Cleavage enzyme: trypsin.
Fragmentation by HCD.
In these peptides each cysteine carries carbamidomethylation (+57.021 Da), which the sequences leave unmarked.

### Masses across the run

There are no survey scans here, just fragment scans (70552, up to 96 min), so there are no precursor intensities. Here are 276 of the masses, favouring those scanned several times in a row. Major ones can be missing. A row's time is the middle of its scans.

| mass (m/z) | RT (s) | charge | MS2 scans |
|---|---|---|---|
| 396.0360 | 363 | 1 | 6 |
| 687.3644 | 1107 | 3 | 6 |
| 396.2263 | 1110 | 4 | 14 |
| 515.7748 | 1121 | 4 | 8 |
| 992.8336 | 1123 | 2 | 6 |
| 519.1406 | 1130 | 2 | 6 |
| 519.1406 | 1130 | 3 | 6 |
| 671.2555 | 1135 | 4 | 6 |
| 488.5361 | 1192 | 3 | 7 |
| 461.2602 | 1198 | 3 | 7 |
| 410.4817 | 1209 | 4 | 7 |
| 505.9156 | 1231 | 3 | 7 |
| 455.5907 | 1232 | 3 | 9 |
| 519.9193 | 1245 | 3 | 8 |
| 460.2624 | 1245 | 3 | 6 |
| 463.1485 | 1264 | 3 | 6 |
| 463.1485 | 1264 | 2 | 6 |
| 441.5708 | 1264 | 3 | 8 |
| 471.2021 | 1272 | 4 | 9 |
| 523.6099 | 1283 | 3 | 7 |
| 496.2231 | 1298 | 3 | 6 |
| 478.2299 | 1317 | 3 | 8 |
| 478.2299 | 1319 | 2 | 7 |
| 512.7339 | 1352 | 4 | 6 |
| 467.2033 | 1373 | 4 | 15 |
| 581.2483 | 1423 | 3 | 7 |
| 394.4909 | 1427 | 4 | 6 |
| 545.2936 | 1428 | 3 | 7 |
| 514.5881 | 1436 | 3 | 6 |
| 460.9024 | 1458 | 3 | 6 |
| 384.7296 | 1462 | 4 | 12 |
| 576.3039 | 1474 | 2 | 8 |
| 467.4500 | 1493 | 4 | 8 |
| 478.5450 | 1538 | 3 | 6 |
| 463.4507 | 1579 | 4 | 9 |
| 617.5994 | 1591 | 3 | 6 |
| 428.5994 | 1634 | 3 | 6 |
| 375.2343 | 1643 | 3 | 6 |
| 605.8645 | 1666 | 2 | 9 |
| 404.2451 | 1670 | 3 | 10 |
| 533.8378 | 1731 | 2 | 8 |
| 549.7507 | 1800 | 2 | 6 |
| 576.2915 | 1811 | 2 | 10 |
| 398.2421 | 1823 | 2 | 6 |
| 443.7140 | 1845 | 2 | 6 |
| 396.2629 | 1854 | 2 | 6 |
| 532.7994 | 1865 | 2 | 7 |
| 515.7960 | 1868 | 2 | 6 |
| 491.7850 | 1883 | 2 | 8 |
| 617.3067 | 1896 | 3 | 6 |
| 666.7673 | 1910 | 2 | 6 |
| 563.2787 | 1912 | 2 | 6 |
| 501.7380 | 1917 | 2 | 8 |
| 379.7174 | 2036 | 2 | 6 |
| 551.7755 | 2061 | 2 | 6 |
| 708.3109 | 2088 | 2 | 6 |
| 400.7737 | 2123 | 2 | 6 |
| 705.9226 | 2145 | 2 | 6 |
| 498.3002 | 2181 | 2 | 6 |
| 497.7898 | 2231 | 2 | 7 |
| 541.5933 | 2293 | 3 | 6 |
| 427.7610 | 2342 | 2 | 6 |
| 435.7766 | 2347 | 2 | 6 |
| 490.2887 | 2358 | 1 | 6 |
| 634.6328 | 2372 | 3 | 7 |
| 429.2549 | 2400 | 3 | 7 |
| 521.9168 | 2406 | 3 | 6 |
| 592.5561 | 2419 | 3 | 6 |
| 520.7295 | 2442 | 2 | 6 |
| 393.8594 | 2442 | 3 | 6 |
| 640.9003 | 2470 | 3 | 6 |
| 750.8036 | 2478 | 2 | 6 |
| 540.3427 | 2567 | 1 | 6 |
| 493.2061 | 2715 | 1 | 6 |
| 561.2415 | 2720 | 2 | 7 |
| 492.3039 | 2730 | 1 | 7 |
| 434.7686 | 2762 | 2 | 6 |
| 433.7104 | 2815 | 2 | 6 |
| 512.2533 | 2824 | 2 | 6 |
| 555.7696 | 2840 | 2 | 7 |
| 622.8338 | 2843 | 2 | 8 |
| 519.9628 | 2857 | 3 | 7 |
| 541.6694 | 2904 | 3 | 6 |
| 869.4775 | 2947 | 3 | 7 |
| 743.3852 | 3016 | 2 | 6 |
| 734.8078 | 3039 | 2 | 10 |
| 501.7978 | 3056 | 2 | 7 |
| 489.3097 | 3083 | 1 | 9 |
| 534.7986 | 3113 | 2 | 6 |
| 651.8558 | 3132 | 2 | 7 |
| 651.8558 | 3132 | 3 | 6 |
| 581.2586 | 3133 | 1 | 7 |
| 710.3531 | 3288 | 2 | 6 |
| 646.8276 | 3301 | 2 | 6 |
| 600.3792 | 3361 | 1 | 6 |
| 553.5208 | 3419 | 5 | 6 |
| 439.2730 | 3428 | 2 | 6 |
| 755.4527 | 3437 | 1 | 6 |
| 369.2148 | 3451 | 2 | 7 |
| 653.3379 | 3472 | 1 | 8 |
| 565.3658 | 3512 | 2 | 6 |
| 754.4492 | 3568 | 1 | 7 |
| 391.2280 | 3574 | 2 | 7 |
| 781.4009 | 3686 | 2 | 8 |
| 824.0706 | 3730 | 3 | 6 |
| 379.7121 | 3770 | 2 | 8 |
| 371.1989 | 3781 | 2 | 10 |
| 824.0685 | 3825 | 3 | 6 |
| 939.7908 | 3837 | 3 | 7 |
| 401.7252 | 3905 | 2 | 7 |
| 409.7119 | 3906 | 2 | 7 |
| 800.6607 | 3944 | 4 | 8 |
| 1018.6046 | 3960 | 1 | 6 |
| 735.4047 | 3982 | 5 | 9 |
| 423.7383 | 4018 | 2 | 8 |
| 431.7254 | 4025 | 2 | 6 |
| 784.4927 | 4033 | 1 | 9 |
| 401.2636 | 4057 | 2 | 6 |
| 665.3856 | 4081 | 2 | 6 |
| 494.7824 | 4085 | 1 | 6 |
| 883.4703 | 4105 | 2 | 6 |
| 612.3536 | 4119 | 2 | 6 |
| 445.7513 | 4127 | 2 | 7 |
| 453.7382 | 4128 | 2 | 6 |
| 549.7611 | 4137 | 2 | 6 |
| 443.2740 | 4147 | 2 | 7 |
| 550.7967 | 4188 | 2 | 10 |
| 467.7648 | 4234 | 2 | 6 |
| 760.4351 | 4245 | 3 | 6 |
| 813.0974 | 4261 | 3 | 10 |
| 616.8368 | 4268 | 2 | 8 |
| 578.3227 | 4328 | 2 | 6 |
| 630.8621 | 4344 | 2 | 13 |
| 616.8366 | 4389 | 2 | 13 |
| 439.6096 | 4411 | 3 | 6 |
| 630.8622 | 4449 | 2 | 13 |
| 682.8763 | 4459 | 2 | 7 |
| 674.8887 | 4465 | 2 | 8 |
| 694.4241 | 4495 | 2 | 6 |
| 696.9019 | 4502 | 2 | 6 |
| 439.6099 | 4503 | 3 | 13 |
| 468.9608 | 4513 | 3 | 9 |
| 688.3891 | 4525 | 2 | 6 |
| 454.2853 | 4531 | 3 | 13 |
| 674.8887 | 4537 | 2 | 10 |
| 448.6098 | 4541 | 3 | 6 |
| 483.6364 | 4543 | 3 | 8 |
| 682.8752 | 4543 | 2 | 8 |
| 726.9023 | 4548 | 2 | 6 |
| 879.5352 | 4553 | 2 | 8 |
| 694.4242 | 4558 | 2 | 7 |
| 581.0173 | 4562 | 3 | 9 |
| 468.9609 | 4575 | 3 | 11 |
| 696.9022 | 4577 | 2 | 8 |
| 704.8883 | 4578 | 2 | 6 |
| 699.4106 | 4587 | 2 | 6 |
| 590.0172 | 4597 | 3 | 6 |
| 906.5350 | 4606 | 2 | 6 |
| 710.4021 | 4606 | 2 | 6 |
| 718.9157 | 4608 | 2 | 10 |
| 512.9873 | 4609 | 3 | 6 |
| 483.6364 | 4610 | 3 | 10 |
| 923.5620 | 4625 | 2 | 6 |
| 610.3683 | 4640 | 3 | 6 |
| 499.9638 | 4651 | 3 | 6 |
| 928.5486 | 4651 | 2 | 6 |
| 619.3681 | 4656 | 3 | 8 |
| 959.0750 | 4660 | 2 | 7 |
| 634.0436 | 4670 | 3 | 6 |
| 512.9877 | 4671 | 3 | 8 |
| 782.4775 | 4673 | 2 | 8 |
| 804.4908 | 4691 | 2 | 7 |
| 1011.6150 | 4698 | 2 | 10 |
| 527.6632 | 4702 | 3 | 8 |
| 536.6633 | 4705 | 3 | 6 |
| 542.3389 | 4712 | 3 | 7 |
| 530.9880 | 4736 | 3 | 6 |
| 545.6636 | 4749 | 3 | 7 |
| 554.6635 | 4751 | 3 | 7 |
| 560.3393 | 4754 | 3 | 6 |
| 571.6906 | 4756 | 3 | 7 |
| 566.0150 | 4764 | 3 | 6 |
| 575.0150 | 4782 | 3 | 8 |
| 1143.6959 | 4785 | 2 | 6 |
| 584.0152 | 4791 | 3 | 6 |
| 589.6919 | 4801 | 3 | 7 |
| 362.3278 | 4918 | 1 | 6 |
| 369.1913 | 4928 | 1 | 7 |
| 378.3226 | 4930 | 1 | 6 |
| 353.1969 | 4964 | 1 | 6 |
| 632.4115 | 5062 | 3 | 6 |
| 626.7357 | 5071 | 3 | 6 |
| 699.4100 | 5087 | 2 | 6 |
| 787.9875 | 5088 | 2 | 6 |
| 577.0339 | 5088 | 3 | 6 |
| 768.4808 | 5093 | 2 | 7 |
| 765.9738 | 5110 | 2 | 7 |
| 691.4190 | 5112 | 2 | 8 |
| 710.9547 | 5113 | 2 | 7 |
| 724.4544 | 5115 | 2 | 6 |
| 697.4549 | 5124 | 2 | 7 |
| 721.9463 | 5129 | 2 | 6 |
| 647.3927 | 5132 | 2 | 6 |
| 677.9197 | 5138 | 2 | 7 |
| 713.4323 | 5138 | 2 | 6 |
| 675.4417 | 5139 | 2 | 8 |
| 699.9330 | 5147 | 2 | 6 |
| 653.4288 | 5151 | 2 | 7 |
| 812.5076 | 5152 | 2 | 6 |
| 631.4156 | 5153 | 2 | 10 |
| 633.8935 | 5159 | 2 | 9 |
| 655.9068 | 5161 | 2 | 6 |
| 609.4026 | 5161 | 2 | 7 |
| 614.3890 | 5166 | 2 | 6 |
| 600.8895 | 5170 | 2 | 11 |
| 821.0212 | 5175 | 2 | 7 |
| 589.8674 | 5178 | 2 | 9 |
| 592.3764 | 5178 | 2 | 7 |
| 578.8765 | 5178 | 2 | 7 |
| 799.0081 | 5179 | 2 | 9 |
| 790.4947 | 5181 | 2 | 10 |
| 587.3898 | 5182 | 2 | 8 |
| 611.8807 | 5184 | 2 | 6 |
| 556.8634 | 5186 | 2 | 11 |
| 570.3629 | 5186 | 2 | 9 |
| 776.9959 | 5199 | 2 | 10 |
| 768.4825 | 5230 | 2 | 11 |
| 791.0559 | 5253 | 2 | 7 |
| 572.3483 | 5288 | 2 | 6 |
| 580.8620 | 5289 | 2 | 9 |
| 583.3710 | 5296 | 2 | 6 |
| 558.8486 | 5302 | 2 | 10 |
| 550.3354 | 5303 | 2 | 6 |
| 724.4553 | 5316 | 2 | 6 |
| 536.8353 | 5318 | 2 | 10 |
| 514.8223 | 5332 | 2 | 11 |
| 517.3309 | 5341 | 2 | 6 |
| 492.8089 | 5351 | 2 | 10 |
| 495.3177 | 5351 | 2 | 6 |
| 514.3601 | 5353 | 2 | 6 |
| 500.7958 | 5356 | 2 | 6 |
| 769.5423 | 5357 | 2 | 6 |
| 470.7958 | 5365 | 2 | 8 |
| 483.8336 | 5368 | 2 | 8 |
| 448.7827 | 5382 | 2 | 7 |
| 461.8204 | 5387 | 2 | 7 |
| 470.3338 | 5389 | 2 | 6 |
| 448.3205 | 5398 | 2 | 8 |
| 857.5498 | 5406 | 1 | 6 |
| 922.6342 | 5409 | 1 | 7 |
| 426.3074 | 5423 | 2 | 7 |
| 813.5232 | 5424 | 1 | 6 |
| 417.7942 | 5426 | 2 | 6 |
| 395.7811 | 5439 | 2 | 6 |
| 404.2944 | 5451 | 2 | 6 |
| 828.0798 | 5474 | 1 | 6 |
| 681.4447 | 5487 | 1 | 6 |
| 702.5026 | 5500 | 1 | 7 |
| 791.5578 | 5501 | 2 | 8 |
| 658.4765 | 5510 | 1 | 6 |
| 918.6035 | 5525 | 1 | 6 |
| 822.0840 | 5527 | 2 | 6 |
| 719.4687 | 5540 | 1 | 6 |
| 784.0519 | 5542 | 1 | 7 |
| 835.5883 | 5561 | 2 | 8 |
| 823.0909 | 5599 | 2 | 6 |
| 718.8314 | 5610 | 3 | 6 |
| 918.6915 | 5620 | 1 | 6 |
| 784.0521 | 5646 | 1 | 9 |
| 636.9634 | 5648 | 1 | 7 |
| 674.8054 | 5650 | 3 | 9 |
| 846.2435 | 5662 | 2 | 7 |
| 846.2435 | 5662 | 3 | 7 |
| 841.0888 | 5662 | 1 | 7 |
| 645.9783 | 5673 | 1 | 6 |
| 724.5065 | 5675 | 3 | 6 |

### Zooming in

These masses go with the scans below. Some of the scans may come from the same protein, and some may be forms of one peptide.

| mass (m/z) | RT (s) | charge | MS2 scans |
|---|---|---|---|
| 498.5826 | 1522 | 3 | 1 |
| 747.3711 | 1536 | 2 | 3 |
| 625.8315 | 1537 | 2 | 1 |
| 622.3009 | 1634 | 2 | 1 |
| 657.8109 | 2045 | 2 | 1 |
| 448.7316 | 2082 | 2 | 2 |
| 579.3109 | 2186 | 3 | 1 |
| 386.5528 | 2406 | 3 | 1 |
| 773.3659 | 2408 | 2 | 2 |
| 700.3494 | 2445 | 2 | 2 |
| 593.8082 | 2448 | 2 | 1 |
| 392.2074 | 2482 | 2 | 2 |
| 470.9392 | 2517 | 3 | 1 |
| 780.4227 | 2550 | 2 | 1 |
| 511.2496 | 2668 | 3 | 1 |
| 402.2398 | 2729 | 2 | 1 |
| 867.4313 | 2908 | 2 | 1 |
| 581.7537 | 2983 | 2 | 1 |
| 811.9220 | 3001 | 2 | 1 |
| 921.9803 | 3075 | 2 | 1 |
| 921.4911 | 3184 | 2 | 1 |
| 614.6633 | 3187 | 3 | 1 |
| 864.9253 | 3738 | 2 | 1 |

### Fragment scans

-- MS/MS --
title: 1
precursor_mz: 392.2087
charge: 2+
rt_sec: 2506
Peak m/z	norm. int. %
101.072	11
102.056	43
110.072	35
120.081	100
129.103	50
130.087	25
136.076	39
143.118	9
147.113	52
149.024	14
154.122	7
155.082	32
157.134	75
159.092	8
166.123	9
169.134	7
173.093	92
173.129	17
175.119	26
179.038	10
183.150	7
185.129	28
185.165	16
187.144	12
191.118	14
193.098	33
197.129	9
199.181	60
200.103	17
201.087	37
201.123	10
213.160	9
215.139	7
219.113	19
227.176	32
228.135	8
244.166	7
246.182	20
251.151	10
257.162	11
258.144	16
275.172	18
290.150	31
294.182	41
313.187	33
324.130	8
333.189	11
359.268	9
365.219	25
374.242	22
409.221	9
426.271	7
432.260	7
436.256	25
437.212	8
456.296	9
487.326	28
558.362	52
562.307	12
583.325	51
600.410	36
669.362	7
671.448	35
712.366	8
Annotated peaks:
147.113 y1 +K
294.182 y2 +F
365.219 y3 +A
436.256 y4 +A
583.325 y5 +F
712.366 y6 +E
201.087 b2 +AE
129.103 y1-H2O
130.087 y1-NH3
173.093 a2
290.150 FAA internal
102.056 imm. E
120.081 imm. F
Best match: AEFAAFK - high

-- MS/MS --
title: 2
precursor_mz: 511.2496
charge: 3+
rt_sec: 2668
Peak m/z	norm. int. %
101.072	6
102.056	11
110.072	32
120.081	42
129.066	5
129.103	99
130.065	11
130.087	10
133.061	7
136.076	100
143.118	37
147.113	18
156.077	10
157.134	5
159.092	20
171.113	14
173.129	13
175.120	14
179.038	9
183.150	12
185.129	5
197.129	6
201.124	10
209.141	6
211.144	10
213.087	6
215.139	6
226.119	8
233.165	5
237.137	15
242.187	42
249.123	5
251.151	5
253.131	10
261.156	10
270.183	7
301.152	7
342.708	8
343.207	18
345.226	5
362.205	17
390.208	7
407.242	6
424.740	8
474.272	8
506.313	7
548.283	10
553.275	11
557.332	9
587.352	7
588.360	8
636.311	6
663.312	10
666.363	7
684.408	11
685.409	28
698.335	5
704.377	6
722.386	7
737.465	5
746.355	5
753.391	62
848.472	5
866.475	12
Annotated peaks:
147.113 y1 +K
261.156 y2 +N
362.205 y3 +T
548.283 y4 +W
663.312 y5 +D
171.113 b2 +GL
270.183 b3 +V
407.242 b4 +H
506.313 b5 +V
722.386 b7 +SE
129.103 y1-H2O
130.087 y1-NH3
746.355 y6-CH4SO
704.377 b7-H2O
143.118 a2
242.187 a3
102.056 imm. E
110.072 imm. H
159.092 imm. W
Best match: GLVHVSEM(+15.99)DWTNK - high

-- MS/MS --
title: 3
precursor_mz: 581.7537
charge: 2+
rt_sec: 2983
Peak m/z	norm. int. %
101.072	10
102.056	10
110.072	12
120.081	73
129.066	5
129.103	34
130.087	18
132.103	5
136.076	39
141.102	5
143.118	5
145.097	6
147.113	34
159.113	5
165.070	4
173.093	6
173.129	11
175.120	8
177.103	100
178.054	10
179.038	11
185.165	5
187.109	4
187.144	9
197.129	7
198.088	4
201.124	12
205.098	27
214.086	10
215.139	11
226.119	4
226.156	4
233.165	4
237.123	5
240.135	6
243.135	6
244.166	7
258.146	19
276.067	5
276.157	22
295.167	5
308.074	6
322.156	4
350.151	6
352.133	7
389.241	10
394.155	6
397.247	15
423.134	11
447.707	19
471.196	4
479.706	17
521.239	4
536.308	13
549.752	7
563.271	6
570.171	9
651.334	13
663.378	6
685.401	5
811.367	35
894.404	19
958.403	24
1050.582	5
Annotated peaks:
147.113 y1 +K
276.157 y2 +E
389.241 y3 +I
536.308 y4 +F
651.334 y5 +D
811.367 y6 +C
958.403 y7 +M(+15.99)
479.706 y7 2+
205.098 b2 +GF
352.133 b3 +M(+15.99)
129.103 y1-H2O
130.087 y1-NH3
258.146 y2-H2O
894.404 y7-CH4SO
447.707 y7-CH4SO 2+
471.196 y7-NH3 2+
177.103 a2
549.752 parent-CH4SO 2+
215.139 IE-CO internal
243.135 IE internal
276.067 CD internal
308.074 M(+15.99)C internal
423.134 CDF internal
570.171 FM(+15.99)CD internal
102.056 imm. E
120.081 imm. F
Best match: GFM(+15.99)CDFIEK - high

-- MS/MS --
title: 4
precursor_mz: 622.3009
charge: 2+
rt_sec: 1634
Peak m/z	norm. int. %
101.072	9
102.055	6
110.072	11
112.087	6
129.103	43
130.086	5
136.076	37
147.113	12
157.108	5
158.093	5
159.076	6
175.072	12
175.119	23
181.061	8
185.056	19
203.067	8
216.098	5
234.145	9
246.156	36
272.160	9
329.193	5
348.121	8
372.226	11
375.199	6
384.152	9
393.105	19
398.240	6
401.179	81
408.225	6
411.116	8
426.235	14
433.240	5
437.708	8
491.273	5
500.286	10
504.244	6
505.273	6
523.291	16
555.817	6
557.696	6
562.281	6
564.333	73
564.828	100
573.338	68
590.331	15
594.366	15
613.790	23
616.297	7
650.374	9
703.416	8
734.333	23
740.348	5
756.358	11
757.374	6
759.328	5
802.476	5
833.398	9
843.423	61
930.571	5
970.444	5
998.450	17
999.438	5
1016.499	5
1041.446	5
Annotated peaks:
175.119 y1 +R
246.156 y2 +A
375.199 y3 +E
504.244 y4 +E
843.423 y7 +PIE
401.179 b3 +RED
998.450 b8
157.108 y1-H2O
158.093 y1-NH3
384.152 b3-NH3
970.444 a8
613.790 parent-NH3 2+
102.055 imm. E
112.087 imm. R-NH3
Best match: REDPIEEEAR - high

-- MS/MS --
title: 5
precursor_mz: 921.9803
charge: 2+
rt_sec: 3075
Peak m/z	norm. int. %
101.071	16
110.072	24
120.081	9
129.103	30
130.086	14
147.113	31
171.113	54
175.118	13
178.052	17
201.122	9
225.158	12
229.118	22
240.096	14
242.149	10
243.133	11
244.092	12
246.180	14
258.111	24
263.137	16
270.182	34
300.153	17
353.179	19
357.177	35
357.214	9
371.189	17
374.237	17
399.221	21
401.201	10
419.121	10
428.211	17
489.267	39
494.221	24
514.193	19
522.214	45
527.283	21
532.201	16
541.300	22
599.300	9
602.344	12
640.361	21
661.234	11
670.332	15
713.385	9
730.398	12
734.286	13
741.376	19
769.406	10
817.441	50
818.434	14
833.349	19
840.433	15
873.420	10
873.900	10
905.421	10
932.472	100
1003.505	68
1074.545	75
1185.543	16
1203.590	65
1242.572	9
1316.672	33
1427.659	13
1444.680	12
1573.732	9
Annotated peaks:
147.113 y1 +K
246.180 y2 +V
374.237 y3 +Q
489.267 y4 +D
602.344 y5 +I
730.398 y6 +Q
817.441 y7 +S
932.472 y8 +N(+0.98)
1003.505 y9 +A
1074.545 y10 +A
1203.590 y11 +E
1316.672 y12 +L
171.113 b2 +VA
270.182 b3 +V
399.221 b4 +E
527.283 b5 +Q
640.361 b6 +L
769.406 b7 +E
840.433 b8 +A
129.103 y1-H2O
130.086 y1-NH3
357.214 y3-NH3
713.385 y6-NH3
201.122 VE-CO internal
229.118 VE internal
242.149 QL internal
243.133 LE internal
244.092 DQ internal
300.153 AVE internal
357.177 VEQ internal
428.211 AVEQ internal
101.071 imm. Q
Best match: VAVEQLEAAN(+0.98)SQIDQVK - high

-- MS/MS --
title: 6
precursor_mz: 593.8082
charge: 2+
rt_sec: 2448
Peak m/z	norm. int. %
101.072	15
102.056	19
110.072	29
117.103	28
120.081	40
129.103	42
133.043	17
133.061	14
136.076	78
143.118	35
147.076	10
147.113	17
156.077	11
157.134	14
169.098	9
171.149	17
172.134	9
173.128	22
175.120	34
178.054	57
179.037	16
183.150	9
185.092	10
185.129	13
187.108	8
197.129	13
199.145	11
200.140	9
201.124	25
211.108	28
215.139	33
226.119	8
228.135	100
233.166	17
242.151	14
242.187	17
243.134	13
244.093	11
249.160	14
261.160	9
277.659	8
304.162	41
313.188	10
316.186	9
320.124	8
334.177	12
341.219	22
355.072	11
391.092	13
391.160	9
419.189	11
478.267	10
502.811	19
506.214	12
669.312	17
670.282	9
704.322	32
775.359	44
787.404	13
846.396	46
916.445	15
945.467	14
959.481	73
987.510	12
Annotated peaks:
175.120 y1 +R
304.162 y2 +E
419.189 y3 +D
704.322 y6 +GID
775.359 y7 +A
846.396 y8 +A
959.481 y9 +L
228.135 b2 +VQ
341.219 b3 +L
211.108 b2-NH3
200.140 a2
242.151 AGI internal
313.188 QLA internal
101.072 imm. Q
102.056 imm. E
Best match: VQLAAGIDDER - high

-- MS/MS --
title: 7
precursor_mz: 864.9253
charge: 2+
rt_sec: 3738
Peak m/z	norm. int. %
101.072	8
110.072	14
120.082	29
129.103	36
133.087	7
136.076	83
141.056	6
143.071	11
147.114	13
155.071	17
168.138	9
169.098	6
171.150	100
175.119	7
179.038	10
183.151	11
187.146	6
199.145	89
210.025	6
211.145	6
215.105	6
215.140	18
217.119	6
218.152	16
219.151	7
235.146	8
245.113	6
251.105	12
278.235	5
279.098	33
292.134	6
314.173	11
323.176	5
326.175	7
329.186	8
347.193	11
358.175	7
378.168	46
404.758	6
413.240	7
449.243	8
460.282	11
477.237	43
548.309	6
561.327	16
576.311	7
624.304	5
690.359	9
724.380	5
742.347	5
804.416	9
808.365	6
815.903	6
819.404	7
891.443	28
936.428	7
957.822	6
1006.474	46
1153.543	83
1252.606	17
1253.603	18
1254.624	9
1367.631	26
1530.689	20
Annotated peaks:
147.114 y1 +K
218.152 y2 +A
347.193 y3 +E
460.282 y4 +L
561.327 y5 +T
690.359 y6 +E
804.416 y7 +N
891.443 y8 +S
1006.474 y9 +D
1153.543 y10 +F
1252.606 y11 +V
1367.631 y12 +D
1530.689 y13 +Y
199.145 b2 +VV
477.237 b4 +YD
576.311 b5 +V
129.103 y1-H2O
329.186 y3-H2O
171.150 a2
449.243 a4
548.309 a5
187.146 TL-CO internal
215.105 DV internal
215.140 TL internal
251.105 YD-CO internal
279.098 YD internal
314.173 LEA internal
378.168 VYD internal
120.082 imm. F
136.076 imm. Y
1253.603 y11 iso1
Best match: VVYDVFDSNETLEAK - high

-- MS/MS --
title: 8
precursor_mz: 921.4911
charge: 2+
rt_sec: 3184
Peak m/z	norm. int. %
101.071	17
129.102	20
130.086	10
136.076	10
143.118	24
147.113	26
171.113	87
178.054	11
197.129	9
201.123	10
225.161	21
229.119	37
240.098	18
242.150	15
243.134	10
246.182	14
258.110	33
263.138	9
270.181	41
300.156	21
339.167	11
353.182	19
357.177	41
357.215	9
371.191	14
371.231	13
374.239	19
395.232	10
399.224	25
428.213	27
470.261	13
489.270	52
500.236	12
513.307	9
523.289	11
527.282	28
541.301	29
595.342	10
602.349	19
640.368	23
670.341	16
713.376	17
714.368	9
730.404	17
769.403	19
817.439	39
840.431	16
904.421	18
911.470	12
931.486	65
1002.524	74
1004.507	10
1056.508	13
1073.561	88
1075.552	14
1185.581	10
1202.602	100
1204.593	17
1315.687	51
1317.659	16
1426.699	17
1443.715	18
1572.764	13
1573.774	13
Compared with scan 5, the neutral mass is about 0.98 Da lighter. The peaks in common include scan 5's b8, y1, y2, y3, y4, y5, y6 and y7. Moved by the same mass: scan 5's y8 to 931.486, y9 to 1002.524, y10 to 1073.561, y11 to 1202.602, y12 to 1315.687.
Annotated peaks:
147.113 y1 +K
246.182 y2 +V
374.239 y3 +Q
489.270 y4 +D
602.349 y5 +I
730.404 y6 +Q
817.439 y7 +S
931.486 y8 +N
1002.524 y9 +A
1073.561 y10 +A
1202.602 y11 +E
1315.687 y12 +L
1572.764 y14 +EQ
171.113 b2 +VA
270.181 b3 +V
399.224 b4 +E
527.282 b5 +Q
640.368 b6 +L
769.403 b7 +E
840.431 b8 +A
911.470 b9 +A
129.102 y1-H2O
130.086 y1-NH3
357.215 y3-NH3
713.376 y6-NH3
1185.581 y11-NH3
1426.699 y13-NH3
143.118 a2
371.231 a4
201.123 VE-CO internal
229.119 VE internal
240.098 EQ-H2O internal
242.150 QL internal
243.134 LE internal
258.110 EQ internal
300.156 AVE internal
339.167 VEQ-H2O internal
353.182 EQL-H2O internal
357.177 VEQ internal
371.191 EQL internal
428.213 AVEQ internal
470.261 VEQL internal
500.236 EQLE internal
101.071 imm. Q
1573.774 y14 iso1
Best match: VAVEQLEAANSQIDQVK - high

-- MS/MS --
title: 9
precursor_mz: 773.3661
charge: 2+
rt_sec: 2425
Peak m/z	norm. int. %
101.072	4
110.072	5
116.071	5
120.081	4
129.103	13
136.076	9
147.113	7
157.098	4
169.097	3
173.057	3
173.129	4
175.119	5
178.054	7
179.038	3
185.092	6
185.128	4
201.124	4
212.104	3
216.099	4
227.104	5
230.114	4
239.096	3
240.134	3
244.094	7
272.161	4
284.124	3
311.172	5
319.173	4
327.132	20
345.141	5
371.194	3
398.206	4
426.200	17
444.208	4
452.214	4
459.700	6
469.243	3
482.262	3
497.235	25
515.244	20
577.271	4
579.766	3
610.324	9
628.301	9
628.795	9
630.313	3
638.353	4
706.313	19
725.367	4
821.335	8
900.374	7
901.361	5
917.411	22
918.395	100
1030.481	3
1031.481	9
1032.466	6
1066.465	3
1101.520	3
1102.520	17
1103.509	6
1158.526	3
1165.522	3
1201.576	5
Annotated peaks:
175.119 y1 +R
319.173 y3 +SG
577.271 y6 +GSN
706.313 y7 +E
821.335 y8 +N(+0.98)
918.395 y9 +P
459.700 y9 2+
1031.481 y10 +I
1102.520 y11 +A
1201.576 y12 +V
173.057 b2 +DG
244.094 b3 +A
345.141 b4 +T
444.208 b5 +V
515.244 b6 +A
900.374 y9-H2O
901.361 y9-NH3
327.132 b4-H2O
426.200 b5-H2O
497.235 b6-H2O
610.324 b7-H2O
216.099 a3
173.129 TV-CO internal
185.128 AI internal
201.124 TV internal
212.104 GAT-H2O internal
230.114 GAT internal
272.161 ATV internal
Best match: DGATVAIPN(+0.98)EGSNSGR - high

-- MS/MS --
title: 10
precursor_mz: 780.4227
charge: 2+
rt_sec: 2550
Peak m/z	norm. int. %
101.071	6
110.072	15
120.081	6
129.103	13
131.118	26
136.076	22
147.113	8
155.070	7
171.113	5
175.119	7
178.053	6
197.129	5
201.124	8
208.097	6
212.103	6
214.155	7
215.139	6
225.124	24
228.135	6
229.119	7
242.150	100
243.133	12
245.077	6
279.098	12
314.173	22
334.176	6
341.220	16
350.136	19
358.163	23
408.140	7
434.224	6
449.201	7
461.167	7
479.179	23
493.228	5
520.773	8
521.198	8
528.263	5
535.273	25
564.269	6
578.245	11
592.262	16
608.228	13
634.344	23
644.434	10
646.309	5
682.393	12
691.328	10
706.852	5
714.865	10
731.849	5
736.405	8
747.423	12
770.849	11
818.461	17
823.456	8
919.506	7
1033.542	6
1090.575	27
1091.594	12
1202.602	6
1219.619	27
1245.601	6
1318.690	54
Annotated peaks:
147.113 y1 +K
434.224 y4 +GTE
535.273 y5 +T
634.344 y6 +V
747.423 y7 +I
818.461 y8 +A
919.506 y9 +T
1033.542 y10 +N
1090.575 y11 +G
1219.619 y12 +E
1318.690 y13 +V
242.150 b2 +IQ
341.220 b3 +V
129.103 y1-H2O
1202.602 y12-NH3
714.865 y14-H2O 2+
225.124 b2-NH3
214.155 a2
201.124 VT internal
228.135 QV internal
229.119 VE internal
101.071 imm. Q
Best match: IQVEGNTAIVTGTEK - high

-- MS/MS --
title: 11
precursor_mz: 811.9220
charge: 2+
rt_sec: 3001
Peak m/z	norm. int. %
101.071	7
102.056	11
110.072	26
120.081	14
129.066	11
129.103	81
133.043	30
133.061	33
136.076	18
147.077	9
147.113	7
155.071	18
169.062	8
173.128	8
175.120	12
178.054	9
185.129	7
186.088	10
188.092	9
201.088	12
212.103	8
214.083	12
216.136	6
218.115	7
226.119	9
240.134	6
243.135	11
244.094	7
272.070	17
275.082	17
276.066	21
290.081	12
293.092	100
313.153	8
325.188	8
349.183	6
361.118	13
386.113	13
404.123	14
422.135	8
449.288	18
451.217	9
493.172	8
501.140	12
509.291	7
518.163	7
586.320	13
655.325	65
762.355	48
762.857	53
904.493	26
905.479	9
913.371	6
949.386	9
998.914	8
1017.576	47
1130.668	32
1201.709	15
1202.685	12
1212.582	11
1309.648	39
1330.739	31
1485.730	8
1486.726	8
Annotated peaks:
133.061 y1 +N
293.092 y2 +C
422.135 y3 +E
493.172 y4 +A
449.288 b4
904.493 b9
1017.576 b10 +I
509.291 b10 2+
1130.668 b11 +I
1330.739 b13 +AE
275.082 y2-H2O
276.066 y2-NH3
404.123 y3-H2O
361.118 AEC internal
102.056 imm. E
110.072 imm. H
133.043 imm. C(cam)
Best match: VIVHPATGEIIAECN - low; VIVHPATGEILAECN - low
The sequence fits with Ile and with Leu.

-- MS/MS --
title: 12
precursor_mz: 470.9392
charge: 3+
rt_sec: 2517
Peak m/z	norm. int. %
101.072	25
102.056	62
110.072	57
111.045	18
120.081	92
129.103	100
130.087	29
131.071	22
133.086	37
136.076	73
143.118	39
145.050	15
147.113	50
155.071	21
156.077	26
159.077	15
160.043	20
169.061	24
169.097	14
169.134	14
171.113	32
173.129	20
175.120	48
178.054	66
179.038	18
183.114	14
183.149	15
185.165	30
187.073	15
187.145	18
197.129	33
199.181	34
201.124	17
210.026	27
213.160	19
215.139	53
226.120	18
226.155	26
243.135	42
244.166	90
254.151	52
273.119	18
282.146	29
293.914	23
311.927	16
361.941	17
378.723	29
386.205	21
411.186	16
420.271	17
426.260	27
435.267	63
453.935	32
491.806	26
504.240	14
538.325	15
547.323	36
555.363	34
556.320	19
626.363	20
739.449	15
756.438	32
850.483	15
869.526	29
Annotated peaks:
147.113 y1 +K
244.166 y2 +P
756.438 y7
378.723 y7 2+
869.526 y8 +I
435.267 y8 2+
491.806 y9 2+ +I
556.320 y10 2+ +E
187.073 b2 +EG
129.103 y1-H2O
130.087 y1-NH3
226.155 y2-H2O
426.260 y8-H2O 2+
547.323 y10-H2O 2+
169.061 b2-H2O
282.146 b3-H2O
411.186 b4-H2O
102.056 a1
159.077 a2
Best match: EGIEIITRPGTPK - high

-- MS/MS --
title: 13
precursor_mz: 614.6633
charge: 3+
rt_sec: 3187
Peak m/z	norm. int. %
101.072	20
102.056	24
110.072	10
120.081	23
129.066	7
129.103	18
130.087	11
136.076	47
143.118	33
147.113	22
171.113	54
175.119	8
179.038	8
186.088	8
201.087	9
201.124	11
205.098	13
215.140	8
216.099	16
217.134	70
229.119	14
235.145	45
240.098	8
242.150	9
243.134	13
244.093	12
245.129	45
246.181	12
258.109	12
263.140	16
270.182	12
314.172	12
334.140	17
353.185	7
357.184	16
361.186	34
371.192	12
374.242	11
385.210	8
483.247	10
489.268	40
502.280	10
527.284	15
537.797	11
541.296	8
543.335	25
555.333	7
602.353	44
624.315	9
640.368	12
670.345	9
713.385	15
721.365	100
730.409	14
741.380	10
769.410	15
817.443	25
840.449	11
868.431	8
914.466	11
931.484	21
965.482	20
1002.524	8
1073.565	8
The same neutral mass as scan 8, in a different charge state and at about the same time. The peaks in common include scan 8's y3, y4, y5, y6, y7, y8, y9 and y10.
Annotated peaks:
147.113 y1 +K
246.181 y2 +V
374.242 y3 +Q
489.268 y4 +D
602.353 y5 +I
730.409 y6 +Q
817.443 y7 +S
931.484 y8 +N
1002.524 y9 +A
1073.565 y10 +A
171.113 b2 +VA
270.182 b3 +V
527.284 b5 +EQ
640.368 b6 +L
769.410 b7 +E
840.449 b8 +A
129.103 y1-H2O
130.087 y1-NH3
713.385 y6-NH3
914.466 y8-NH3
143.118 a2
314.172 LEA internal
353.185 EQL-H2O internal
371.192 EQL internal
385.210 LEAA internal
101.072 imm. Q
102.056 imm. E
Best match: VAVEQLEAANSQIDQVK - high

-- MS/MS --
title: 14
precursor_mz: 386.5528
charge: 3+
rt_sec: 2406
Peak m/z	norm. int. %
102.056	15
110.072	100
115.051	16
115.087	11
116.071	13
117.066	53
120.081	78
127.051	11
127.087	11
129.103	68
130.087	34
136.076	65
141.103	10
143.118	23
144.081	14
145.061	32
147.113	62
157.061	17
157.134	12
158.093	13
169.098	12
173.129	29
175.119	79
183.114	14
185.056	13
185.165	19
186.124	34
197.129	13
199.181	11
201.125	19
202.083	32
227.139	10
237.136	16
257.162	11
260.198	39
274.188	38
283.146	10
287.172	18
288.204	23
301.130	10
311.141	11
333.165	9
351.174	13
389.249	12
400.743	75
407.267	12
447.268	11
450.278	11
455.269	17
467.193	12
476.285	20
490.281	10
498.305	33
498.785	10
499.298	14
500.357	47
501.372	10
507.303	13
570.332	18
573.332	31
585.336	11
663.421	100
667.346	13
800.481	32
Annotated peaks:
175.119 y1 +R
274.188 y2 +V
500.357 y4 +LL
663.421 y5 +Y
800.481 y6 +H
400.743 y6 2+
450.278 y7 2+ +V
507.303 y8 2+ +N
145.061 b2 +GS
158.093 y1-NH3
257.162 y2-NH3
498.785 y8-NH3 2+
127.051 b2-H2O
117.066 a2
202.083 SN internal
237.136 VH internal
301.130 HY internal
110.072 imm. H
136.076 imm. Y
Best match: GSNVHYLLVR - high

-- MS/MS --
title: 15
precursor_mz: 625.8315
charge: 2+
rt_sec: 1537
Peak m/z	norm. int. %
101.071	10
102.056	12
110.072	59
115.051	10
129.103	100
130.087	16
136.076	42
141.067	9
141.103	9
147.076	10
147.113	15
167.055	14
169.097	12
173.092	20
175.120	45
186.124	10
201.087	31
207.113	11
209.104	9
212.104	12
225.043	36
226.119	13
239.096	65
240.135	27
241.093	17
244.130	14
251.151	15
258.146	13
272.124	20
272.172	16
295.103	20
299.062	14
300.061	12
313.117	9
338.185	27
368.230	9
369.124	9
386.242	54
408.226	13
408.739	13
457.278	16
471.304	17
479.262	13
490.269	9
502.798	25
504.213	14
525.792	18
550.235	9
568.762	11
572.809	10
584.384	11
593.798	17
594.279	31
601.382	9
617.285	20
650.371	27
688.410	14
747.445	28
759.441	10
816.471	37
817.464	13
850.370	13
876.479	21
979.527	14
Annotated peaks:
175.120 y1 +R
272.172 y2 +P
471.304 y4 +AK
584.384 y5 +L
747.445 y6 +Y
876.479 y7 +E
502.798 y8 2+ +K
504.213 b4
102.056 imm. E
136.076 imm. Y
Best match: MDKEYLAKPR - fairly high

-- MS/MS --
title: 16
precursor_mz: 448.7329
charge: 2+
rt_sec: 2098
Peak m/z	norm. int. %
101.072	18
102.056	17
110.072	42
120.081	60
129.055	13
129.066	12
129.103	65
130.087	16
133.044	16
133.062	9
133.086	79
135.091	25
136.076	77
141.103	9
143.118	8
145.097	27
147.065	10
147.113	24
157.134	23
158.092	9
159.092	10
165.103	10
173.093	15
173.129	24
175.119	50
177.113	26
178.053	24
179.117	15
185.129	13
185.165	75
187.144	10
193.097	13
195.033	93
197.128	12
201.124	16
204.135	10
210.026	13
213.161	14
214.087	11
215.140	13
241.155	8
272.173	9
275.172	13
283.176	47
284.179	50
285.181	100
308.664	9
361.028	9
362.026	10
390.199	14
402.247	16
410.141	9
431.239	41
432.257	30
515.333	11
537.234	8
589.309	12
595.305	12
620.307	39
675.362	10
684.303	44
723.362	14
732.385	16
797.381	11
Annotated peaks:
147.113 y1 +K
204.135 y2 +G
275.172 y3 +A
390.199 y4 +D
537.234 y5 +M(+15.99)
684.303 y6 +F
797.381 y7 +I
213.161 b2 +VI
129.103 y1-H2O
130.087 y1-NH3
620.307 y6-CH4SO
185.165 a2
120.081 imm. F
Best match: VIFM(+15.99)DAGK - high

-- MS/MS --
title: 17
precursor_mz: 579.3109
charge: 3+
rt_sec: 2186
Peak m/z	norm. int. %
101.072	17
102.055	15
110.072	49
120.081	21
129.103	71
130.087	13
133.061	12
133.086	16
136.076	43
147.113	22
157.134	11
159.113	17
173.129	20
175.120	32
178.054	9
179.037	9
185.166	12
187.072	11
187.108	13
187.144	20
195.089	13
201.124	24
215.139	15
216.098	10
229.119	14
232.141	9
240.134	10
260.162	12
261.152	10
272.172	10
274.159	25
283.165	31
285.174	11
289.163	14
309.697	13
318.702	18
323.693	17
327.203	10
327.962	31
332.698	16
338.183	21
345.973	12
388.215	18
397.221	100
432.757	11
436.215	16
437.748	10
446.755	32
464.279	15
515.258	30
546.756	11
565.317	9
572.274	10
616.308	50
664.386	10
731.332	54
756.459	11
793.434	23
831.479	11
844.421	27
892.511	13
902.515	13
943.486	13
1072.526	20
Annotated peaks:
175.120 y1 +R
289.163 y2 +N
515.258 y4 +PE
616.308 y5 +T
731.332 y6 +D
844.421 y7 +L
943.486 y8 +V
1072.526 y9 +E
464.279 b4
565.317 b5 +T
283.165 b5 2+
664.386 b6 +V
332.698 b6 2+
793.434 b7 +E
397.221 b7 2+
892.511 b8 +V
446.755 b8 2+
274.159 b5-H2O 2+
323.693 b6-H2O 2+
388.215 b7-H2O 2+
437.748 b8-H2O 2+
173.129 TV-CO internal
195.089 GH internal
201.124 TV internal
229.119 VE internal
338.183 HTV internal
102.055 imm. E
110.072 imm. H
Best match: RIGHTVEVLDTPENR - high

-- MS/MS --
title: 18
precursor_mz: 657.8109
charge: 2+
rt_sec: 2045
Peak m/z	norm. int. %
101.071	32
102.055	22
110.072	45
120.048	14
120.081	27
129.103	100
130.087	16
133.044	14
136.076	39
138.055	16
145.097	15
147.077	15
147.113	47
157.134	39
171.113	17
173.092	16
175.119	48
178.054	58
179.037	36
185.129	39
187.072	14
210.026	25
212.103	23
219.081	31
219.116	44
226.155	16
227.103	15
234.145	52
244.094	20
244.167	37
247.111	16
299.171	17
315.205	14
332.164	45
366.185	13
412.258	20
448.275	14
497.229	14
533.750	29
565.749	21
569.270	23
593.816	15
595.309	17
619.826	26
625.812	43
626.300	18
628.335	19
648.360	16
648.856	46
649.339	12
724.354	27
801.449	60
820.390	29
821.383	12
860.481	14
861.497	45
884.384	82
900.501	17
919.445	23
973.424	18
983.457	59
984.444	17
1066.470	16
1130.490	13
Annotated peaks:
147.113 y1 +K
234.145 y2 +S
448.275 y4 +TI
595.309 y5 +M(+15.99)
724.354 y6 +E
884.384 y7 +C
983.457 y8 +V
1130.490 y9 +M(+15.99)
565.749 y9 2+
185.129 b2 +LA
332.164 b3 +M(+15.99)
129.103 y1-H2O
130.087 y1-NH3
820.390 y7-CH4SO
533.750 y9-CH4SO 2+
157.134 a2
625.812 parent-CH4SO 2+
102.055 imm. E
133.044 imm. C(cam)
Best match: LAM(+15.99)VCEM(+15.99)TISK - high

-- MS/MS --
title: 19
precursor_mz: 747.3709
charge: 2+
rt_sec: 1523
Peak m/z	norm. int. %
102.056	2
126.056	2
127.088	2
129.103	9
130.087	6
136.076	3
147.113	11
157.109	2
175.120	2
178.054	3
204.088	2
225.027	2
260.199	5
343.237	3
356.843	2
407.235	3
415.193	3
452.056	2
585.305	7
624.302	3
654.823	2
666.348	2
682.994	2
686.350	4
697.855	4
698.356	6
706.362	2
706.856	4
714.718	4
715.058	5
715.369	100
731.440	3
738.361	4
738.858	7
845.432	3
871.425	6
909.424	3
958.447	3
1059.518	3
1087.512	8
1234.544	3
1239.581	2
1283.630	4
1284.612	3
Annotated peaks:
147.113 y1 +K
260.199 y2 +L
407.235 y3 +M(+15.99)
909.424 y8
415.193 b3 +REE
585.305 b5 +AV
686.350 b6 +T
871.425 b8 +GQ
958.447 b9 +S
1087.512 b10 +E
1234.544 b11 +M(+15.99)
129.103 y1-H2O
130.087 y1-NH3
343.237 y3-CH4SO
1283.630 b12-CH4SO
715.369 parent-CH4SO 2+
738.361 parent-H2O 2+
738.858 parent-NH3 2+
102.056 imm. E
Best match: REEAVTGQSEM(+15.99)LK - high

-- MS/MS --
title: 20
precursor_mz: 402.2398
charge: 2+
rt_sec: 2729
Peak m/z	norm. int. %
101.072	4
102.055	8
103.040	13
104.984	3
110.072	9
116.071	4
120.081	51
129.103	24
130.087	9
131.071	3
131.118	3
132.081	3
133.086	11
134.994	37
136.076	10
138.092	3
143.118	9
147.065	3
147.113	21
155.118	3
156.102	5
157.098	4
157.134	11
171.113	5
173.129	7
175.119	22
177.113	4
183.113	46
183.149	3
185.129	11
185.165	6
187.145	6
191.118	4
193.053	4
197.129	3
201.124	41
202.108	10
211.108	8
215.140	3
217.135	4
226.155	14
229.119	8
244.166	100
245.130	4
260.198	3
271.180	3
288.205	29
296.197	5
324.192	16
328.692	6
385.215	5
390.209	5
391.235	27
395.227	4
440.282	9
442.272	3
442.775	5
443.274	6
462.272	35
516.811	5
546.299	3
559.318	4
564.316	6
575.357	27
Annotated peaks:
147.113 y1 +K
244.166 y2 +P
391.235 y3 +F
462.272 y4 +A
575.357 y5 +I
229.119 b2 +EV
129.103 y1-H2O
130.087 y1-NH3
226.155 y2-H2O
211.108 b2-H2O
324.192 b3-H2O
395.227 b4-H2O
102.055 a1
201.124 a2
157.134 IA-CO internal
185.129 IA internal
217.135 FP-CO internal
245.130 FP internal
120.081 imm. F
Best match: EVIAFPK - fairly high

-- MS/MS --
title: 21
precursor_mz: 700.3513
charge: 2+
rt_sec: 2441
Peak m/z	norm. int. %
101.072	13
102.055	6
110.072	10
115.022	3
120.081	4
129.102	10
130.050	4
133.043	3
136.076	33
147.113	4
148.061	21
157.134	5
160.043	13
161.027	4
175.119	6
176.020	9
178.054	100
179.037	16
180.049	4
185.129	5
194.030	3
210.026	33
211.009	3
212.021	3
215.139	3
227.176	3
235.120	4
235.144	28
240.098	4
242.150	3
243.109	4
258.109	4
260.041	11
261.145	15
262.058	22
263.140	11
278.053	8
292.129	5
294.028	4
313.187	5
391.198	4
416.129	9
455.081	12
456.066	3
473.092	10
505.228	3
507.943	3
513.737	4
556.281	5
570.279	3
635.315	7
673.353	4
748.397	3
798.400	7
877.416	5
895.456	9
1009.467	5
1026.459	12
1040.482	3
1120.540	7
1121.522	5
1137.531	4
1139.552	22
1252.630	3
Annotated peaks:
148.061 y1 +E
261.145 y2 +I
798.400 y7
895.456 y8 +P
263.140 b2 +VY
391.198 b3 +Q
1026.459 b9
513.737 b9 2+
1139.552 b10 +L
570.279 b10 2+
1252.630 b11 +I
130.050 y1-H2O
1120.540 y10-NH3
505.228 b9-NH3 2+
235.144 a2
635.315 PHTGEL internal
101.072 imm. Q
102.055 imm. E
110.072 imm. H
136.076 imm. Y
Best match: VYQNPHTGELIE - high

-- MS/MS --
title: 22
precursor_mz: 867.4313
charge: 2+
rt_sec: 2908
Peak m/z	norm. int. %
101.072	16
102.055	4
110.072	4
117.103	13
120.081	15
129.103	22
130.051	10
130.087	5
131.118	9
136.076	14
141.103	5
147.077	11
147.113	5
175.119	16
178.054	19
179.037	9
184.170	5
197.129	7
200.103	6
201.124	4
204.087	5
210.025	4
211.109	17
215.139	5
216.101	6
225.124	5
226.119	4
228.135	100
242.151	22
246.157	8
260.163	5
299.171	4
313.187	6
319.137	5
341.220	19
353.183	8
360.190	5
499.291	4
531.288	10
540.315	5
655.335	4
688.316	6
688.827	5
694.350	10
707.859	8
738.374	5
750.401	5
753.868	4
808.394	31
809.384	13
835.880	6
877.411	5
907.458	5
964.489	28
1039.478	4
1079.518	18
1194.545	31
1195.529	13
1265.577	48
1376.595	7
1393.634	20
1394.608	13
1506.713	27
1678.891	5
Annotated peaks:
175.119 y1 +R
246.157 y2 +A
531.288 y5 +GEV
694.350 y6 +Y
808.394 y7 +N
907.458 y8 +V
964.489 y9 +G
1079.518 y10 +D
1194.545 y11 +D
1265.577 y12 +A
1393.634 y13 +Q
1506.713 y14 +L
753.868 y14 2+
228.135 b2 +VQ
341.220 b3 +L
540.315 b5 +QA
655.335 b6 +D
1376.595 y13-NH3
688.316 y13-H2O 2+
211.109 b2-NH3
809.384 b8-H2O
200.103 QA internal
242.151 QL internal
313.187 LQA internal
101.072 imm. Q
102.055 imm. E
136.076 imm. Y
Best match: VQLQADDGVNYGEVAR - high

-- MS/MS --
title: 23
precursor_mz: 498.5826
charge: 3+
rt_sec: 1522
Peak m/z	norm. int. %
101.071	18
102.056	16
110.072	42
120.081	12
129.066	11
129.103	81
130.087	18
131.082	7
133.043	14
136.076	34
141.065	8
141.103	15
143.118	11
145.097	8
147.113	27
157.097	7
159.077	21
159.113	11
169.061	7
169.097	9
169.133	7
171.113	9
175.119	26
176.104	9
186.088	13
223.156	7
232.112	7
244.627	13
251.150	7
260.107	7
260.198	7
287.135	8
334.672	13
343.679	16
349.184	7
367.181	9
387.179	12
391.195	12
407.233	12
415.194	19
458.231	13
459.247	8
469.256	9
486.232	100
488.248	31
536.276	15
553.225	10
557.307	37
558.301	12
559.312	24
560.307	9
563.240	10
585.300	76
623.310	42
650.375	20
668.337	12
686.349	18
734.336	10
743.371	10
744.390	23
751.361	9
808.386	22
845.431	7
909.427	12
The same neutral mass as scan 19, in a different charge state and at about the same time. Shared peaks include that scan's b3, b5, b6, y1, y2 and y3.
Annotated peaks:
147.113 y1 +K
260.198 y2 +L
407.233 y3 +M(+15.99)
536.276 y4 +E
623.310 y5 +S
751.361 y6 +Q
808.386 y7 +G
415.194 b3 +REE
486.232 b4 +A
585.300 b5 +V
686.349 b6 +T
343.679 b6 2+
743.371 b7 +G
129.103 y1-H2O
130.087 y1-NH3
559.312 y5-CH4SO
734.336 y6-NH3
367.181 y6-H2O 2+
744.390 y7-CH4SO
668.337 b6-H2O
334.672 b6-H2O 2+
557.307 a5
287.135 TGQ internal
101.071 imm. Q
102.056 imm. E
Best match: REEAVTGQSEM(+15.99)LK - high

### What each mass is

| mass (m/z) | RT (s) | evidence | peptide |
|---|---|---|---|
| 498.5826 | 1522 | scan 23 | REEAVTGQSEM(+15.99)LK |
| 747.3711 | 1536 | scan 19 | REEAVTGQSEM(+15.99)LK |
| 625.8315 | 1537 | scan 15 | MDKEYLAKPR |
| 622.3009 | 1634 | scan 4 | REDPIEEEAR |
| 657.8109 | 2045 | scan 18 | LAM(+15.99)VCEM(+15.99)TISK |
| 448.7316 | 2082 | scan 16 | VIFM(+15.99)DAGK |
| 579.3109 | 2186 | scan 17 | RIGHTVEVLDTPENR |
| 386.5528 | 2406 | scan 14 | GSNVHYLLVR |
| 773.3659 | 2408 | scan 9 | DGATVAIPN(+0.98)EGSNSGR |
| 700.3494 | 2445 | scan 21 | VYQNPHTGELIE |
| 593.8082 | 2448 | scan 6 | VQLAAGIDDER |
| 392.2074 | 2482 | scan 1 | AEFAAFK |
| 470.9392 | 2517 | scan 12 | EGIEIITRPGTPK |
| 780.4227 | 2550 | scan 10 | IQVEGNTAIVTGTEK |
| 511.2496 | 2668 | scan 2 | GLVHVSEM(+15.99)DWTNK |
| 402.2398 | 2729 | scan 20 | EVIAFPK |
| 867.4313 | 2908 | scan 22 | VQLQADDGVNYGEVAR |
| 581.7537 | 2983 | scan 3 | GFM(+15.99)CDFIEK |
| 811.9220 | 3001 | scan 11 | VIVHPATGEIIAECN (I or L uncertain) |
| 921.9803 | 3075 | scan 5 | VAVEQLEAAN(+0.98)SQIDQVK |
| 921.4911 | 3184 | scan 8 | VAVEQLEAANSQIDQVK |
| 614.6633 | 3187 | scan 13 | VAVEQLEAANSQIDQVK |
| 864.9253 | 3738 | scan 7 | VVYDVFDSNETLEAK |